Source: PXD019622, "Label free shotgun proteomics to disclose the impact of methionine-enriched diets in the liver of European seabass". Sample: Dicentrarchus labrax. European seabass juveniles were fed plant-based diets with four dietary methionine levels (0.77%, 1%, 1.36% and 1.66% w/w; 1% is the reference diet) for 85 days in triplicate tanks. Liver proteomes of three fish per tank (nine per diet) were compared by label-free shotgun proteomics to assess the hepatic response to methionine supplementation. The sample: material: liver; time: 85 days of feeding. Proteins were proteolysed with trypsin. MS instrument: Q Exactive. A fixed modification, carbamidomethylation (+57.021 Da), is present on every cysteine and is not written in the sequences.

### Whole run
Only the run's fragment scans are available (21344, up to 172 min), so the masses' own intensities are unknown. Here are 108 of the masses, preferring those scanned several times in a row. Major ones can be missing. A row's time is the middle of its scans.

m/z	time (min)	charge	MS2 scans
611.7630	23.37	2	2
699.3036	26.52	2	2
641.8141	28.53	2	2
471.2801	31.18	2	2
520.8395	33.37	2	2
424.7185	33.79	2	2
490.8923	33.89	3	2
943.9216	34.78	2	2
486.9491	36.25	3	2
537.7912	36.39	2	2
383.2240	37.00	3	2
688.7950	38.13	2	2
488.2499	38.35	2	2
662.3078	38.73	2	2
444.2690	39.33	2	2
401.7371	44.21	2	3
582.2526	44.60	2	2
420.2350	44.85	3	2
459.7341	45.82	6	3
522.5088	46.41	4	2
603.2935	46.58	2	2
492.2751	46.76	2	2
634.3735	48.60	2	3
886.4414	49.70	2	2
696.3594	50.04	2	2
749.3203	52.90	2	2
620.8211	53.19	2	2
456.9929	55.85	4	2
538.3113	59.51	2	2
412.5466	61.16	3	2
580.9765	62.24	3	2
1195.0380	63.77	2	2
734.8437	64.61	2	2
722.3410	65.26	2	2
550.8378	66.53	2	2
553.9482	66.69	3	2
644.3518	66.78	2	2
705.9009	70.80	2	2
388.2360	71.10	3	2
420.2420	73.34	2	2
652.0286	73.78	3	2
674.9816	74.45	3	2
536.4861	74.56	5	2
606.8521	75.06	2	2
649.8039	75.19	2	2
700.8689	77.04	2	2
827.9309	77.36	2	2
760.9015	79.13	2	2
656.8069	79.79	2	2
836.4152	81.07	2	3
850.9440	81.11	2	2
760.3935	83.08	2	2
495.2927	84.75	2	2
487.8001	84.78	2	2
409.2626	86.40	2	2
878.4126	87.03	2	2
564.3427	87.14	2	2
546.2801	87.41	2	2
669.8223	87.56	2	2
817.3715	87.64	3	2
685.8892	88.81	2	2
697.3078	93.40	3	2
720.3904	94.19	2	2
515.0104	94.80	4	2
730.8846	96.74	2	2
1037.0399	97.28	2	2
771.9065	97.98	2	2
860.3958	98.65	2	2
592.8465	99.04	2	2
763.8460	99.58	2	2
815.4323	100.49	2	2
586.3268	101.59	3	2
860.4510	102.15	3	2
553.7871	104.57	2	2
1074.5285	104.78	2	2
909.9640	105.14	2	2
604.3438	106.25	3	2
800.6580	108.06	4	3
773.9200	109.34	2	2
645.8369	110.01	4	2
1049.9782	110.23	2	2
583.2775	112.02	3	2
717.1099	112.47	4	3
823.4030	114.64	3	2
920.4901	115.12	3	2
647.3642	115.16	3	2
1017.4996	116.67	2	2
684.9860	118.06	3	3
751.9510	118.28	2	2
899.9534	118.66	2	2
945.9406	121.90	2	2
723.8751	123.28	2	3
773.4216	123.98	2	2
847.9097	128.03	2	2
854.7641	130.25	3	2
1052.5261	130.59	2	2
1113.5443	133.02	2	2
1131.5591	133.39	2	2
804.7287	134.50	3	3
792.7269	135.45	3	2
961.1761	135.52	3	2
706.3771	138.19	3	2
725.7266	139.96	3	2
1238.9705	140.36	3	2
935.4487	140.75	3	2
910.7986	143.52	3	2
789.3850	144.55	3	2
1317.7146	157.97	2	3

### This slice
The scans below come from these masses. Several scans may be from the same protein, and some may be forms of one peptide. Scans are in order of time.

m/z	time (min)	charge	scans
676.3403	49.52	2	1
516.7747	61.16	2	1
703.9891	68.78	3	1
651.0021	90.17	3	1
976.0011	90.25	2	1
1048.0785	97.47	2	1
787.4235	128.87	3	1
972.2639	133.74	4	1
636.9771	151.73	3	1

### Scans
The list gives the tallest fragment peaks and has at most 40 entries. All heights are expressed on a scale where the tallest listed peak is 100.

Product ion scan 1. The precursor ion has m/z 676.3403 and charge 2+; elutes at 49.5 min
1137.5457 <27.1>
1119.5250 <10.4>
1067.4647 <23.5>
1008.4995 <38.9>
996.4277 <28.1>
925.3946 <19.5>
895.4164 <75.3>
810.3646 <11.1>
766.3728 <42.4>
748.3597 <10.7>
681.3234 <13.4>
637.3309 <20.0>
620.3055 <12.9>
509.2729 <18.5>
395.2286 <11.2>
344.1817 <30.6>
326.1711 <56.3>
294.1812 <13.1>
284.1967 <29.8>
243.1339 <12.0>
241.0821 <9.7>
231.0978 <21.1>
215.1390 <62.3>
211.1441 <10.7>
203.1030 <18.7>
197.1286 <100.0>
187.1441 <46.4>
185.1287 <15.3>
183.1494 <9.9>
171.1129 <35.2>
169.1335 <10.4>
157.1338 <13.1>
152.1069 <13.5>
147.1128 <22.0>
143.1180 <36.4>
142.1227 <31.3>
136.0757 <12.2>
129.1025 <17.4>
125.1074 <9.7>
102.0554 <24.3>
Leading candidate: LTEIEEQNTFK
How sure: 0.99
From: Cytochrome b5 (cyb5a, A0A8C4NQ54)
Labelled peaks:
102.0554,immonium E
129.1025,y1-H2O
147.1128,y1
187.1441,a2
197.1286,b2-H2O
203.1030,int TE-CO
215.1390,b2
231.0978,int TE
243.1339,int EI
294.1812,y2
326.1711,b3-H2O
344.1817,b3
395.2286,y3
509.2729,y4
620.3055,y5-NH3
637.3309,y5
748.3597,y6-H2O
766.3728,y6
895.4164,y7
1008.4995,y8
1119.5250,y9-H2O
1137.5457,y9

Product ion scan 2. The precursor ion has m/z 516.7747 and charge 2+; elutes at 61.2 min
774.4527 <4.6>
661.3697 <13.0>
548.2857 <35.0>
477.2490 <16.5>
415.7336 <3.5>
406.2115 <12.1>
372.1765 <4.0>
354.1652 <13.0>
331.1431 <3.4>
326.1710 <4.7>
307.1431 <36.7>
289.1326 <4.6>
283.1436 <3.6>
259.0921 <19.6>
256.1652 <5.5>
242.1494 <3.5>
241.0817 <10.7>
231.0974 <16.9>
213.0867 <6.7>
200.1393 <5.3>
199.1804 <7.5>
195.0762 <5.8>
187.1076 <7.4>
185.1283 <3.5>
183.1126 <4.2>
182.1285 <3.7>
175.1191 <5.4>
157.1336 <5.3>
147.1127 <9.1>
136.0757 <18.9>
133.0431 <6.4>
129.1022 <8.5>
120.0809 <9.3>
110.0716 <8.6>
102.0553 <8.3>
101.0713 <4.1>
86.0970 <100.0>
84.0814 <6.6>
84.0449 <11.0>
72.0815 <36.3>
Leading candidate: EELLAAVCK
How sure: 0.99
From: Nicotinamide riboside kinase 1 (nmrk1, A0A8P4JXI3)
Labelled peaks:
72.0815,immonium V
84.0449,immonium E-H2O
84.0814,immonium K-NH3
86.0970,immonium L/I
102.0553,a1
129.1022,y1-H2O
133.0431,immonium C(cam)
147.1127,y1
157.1336,int LA-CO
185.1283,int LA
231.0974,a2
241.0817,b2-H2O
242.1494,int AAV
256.1652,int LAA
259.0921,b2
289.1326,y2-H2O
307.1431,y2
331.1431,int AVC
354.1652,b3-H2O
372.1765,b3
406.2115,y3
477.2490,y4
548.2857,y5
661.3697,y6
774.4527,y7

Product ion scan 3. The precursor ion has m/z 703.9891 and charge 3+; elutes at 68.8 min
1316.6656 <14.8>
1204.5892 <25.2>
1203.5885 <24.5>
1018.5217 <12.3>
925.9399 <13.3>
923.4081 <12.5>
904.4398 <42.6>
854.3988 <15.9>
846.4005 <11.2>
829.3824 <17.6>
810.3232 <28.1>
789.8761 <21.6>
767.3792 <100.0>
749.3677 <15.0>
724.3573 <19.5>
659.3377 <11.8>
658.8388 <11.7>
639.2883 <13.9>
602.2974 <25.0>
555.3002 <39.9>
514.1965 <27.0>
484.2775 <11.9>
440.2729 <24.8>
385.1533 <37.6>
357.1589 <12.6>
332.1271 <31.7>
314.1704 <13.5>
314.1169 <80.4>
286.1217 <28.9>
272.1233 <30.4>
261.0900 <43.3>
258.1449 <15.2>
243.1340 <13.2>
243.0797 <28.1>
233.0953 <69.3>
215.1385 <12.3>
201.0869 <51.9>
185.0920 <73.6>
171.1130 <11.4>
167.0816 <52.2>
Leading candidate: EMAAEMMIGELHPDDRHK
How sure: 0.99
From: Cytochrome b5 (cyb5a, A0A8C4NQ54)
Labelled peaks:
171.1130,int IG
201.0869,int AE
215.1385,int EL-CO
233.0953,a2
243.0797,b2-H2O
243.1340,int EL
261.0900,b2
272.1233,int AAE
314.1169,b3-H2O
332.1271,b3
385.1533,b4-H2O
440.2729,y3
514.1965,b5-H2O
555.3002,y4
602.2974,y10++
658.8388,y11++
659.3377,y11++ 13C
724.3573,y12++
749.3677,y6-H2O
767.3792,y6
789.8761,y13++
854.3988,y14++
904.4398,y7
1203.5885,y10
1204.5892,y10 13C
1316.6656,y11

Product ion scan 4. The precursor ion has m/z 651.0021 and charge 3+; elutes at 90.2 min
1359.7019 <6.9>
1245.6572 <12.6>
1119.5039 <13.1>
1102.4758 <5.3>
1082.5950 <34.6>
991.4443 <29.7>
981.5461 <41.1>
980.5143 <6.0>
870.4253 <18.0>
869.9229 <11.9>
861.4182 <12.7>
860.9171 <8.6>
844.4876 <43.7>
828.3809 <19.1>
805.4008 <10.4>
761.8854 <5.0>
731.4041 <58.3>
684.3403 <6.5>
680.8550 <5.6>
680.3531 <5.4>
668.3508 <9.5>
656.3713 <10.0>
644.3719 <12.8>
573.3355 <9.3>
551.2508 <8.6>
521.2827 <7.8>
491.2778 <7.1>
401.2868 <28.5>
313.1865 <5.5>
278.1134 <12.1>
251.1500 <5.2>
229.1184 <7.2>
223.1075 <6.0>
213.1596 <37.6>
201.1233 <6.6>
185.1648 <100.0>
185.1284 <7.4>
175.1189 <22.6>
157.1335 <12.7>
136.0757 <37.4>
Leading candidate: IVESYNYTHLSAGDLLR
How sure: 0.99
From: UMP-CMP kinase (CMPK1, A0A8P4K2R7)
Labelled peaks:
136.0757,immonium Y
175.1189,y1
185.1648,a2
201.1233,int LS
213.1596,b2
229.1184,int VE
251.1500,int HL
278.1134,int YN
401.2868,y3
491.2778,y9++
573.3355,y5
644.3719,y6
680.3531,y12++
680.8550,y12++ 13C
731.4041,y7
761.8854,y13++
805.4008,y14++
844.4876,y8
860.9171,y15-H2O++
861.4182,y15-H2O++ 13C
869.9229,y15++
870.4253,y15++ 13C
981.5461,y9
1082.5950,y10
1245.6572,y11
1359.7019,y12

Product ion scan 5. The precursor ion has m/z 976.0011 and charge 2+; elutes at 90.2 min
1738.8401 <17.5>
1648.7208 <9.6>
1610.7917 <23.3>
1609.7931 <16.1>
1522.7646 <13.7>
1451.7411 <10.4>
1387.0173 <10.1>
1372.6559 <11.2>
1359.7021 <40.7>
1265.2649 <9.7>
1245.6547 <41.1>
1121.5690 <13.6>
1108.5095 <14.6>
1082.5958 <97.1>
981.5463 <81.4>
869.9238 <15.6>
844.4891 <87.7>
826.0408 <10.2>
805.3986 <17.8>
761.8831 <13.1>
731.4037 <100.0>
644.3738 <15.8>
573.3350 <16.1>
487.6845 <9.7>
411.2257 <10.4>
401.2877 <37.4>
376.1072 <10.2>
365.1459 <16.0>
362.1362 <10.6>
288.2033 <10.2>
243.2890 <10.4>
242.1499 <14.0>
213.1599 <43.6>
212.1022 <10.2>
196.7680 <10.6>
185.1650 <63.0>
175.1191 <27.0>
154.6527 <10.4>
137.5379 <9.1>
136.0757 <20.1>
The same neutral mass as scan 4, in a different charge state and at about the same time. Recurring here: scan 4's y8, y9, y10, y11, y12, y13++, y14++ and y15++.
Leading candidate: IVESYNYTHLSAGDLLR
How sure: 0.99
From: UMP-CMP kinase (CMPK1, A0A8P4K2R7)
Labelled peaks:
136.0757,immonium Y
175.1191,y1
185.1650,a2
213.1599,b2
288.2033,y2
365.1459,int SYN
401.2877,y3
411.2257,b4-H2O
573.3350,y5
644.3738,y6
731.4037,y7
761.8831,y13++
805.3986,y14++
844.4891,y8
869.9238,y15++
981.5463,y9
1082.5958,y10
1245.6547,y11
1359.7021,y12
1522.7646,y13
1609.7931,y14
1610.7917,y14 13C
1738.8401,y15

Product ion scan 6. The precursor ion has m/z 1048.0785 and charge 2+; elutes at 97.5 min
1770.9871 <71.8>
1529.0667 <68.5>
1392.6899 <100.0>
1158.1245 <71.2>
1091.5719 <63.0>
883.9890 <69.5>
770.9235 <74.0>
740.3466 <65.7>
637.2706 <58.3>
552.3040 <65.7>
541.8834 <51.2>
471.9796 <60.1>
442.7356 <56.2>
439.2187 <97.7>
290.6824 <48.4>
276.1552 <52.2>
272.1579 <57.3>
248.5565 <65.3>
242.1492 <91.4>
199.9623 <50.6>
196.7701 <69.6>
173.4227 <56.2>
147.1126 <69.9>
Leading candidate: IQTYLQSTRPIIELYEK
How sure: 0.90
From: UMP-CMP kinase (CMPK1, A0A8P4K2R7)
Labelled peaks:
147.1126,y1
242.1492,b2
276.1552,y2
439.2187,y3
552.3040,y4
1091.5719,b9

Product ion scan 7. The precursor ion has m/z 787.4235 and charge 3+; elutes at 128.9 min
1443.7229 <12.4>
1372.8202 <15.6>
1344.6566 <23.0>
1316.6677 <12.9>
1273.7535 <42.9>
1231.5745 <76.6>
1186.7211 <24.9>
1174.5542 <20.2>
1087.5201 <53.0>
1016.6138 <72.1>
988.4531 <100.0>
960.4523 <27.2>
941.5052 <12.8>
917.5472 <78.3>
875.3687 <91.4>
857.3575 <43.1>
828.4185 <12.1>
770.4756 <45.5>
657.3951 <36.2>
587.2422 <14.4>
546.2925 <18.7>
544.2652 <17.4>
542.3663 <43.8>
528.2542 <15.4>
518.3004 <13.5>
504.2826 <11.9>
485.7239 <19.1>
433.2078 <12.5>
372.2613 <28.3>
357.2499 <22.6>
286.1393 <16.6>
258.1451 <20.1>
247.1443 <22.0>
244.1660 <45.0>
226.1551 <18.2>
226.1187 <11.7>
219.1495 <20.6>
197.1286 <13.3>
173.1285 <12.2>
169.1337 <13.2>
Leading candidate: NRQEMESIVSGIVFLDGLKPK
How sure: 0.99
From: Nicotinamide riboside kinase 1 (nmrk1, A0A8P4JXI3)
Labelled peaks:
219.1495,int VF-CO
226.1551,y2-H2O
244.1660,y2
247.1443,int VF
258.1451,int SGI
286.1393,int LDG
372.2613,y3
433.2078,int FLDG
485.7239,b8-H2O++
528.2542,b4
542.3663,y5
544.2652,b9++
657.3951,y6
770.4756,y7
857.3575,b7-H2O
875.3687,b7
917.5472,y8
960.4523,a8
988.4531,b8
1016.6138,y9
1087.5201,b9
1174.5542,b10
1186.7211,y11
1231.5745,b11
1273.7535,y12
1316.6677,a12
1344.6566,b12
1372.8202,y13
1443.7229,b13

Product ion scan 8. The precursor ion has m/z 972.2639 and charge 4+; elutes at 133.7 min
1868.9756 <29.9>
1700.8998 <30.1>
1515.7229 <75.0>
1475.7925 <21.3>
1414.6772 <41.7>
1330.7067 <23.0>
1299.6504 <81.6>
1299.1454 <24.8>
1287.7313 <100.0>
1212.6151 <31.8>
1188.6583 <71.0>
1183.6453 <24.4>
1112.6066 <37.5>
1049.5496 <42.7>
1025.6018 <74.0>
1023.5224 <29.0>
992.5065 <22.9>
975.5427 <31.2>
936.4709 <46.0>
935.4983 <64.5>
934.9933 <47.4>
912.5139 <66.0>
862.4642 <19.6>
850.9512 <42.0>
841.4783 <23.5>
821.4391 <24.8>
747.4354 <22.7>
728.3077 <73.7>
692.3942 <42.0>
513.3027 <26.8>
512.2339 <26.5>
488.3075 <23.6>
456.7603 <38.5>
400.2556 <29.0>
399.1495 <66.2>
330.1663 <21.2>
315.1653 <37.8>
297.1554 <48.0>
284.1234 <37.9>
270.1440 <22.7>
Leading candidate: no peptide assigned
Part of the spectrum fits: LGGSLTDSYLDEGFLLDK (2+, m/z 971.98): b4 315.1653, y4 488.3075, y6 692.3942, y7 821.4391, y8 936.4709, y9 1049.5496, y10 1212.6151, y11 1299.6504, y12 1414.6772, y13 1515.7229

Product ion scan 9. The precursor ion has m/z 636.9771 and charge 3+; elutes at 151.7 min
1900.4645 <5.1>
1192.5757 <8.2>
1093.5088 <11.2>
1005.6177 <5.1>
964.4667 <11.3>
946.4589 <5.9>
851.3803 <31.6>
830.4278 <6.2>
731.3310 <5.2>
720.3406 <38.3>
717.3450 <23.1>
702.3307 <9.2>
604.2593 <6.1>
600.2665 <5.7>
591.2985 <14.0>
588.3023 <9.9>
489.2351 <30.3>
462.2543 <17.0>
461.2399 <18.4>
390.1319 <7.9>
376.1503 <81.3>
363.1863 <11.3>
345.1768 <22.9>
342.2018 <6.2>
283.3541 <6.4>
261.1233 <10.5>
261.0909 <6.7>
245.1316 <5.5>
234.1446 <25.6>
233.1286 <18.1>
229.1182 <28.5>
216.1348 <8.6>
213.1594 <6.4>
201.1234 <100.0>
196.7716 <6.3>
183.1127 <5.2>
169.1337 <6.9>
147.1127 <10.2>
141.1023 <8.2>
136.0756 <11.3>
Leading candidate: DLPYDIVELMEEVESK
How sure: 0.99
From: Carboxymuconolactone decarboxylase-like domain-containing protein (si:ch211-175m2.5, A0A8C4F960)
Labelled peaks:
136.0756,immonium Y
147.1127,y1
201.1234,a2
213.1594,int IV
216.1348,y2-H2O
229.1182,b2
233.1286,int PY-CO
234.1446,y2
245.1316,int LM
261.0909,int ME
261.1233,int PY
342.2018,int IVE
345.1768,y3-H2O
363.1863,y3
376.1503,int PYD
390.1319,int MEE
461.2399,a4
462.2543,y4
489.2351,b4
588.3023,int PYDIV
591.2985,y5
604.2593,b5
702.3307,y6-H2O
717.3450,b6
720.3406,y6
851.3803,y7
946.4589,y8-H2O
964.4667,y8
1093.5088,y9
1192.5757,y10

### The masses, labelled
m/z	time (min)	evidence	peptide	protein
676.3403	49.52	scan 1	LTEIEEQNTFK	cyb5a
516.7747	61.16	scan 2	EELLAAVCK	nmrk1
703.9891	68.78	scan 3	EMAAEMMIGELHPDDRHK	cyb5a
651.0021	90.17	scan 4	IVESYNYTHLSAGDLLR	CMPK1
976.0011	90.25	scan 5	IVESYNYTHLSAGDLLR	CMPK1
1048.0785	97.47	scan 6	IQTYLQSTRPIIELYEK	CMPK1
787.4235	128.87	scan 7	NRQEMESIVSGIVFLDGLKPK	nmrk1
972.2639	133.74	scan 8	no label	-
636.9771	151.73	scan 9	DLPYDIVELMEEVESK	si:ch211-175m2.5

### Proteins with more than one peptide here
- Scans 1 and 3: 2 peptides of Cytochrome b5 (cyb5a, A0A8C4NQ54). These scans cover residues 16-26 and 76-93 of its 137 residues.
- Scans 2 and 7: 2 peptides of Nicotinamide riboside kinase 1 (nmrk1, A0A8P4JXI3). These scans cover residues 161-190 of its 208 residues.
- Scans 4, 5 and 6: 2 peptides of UMP-CMP kinase (CMPK1, A0A8P4K2R7). These scans cover residues 46-62 and 175-191 of its 219 residues.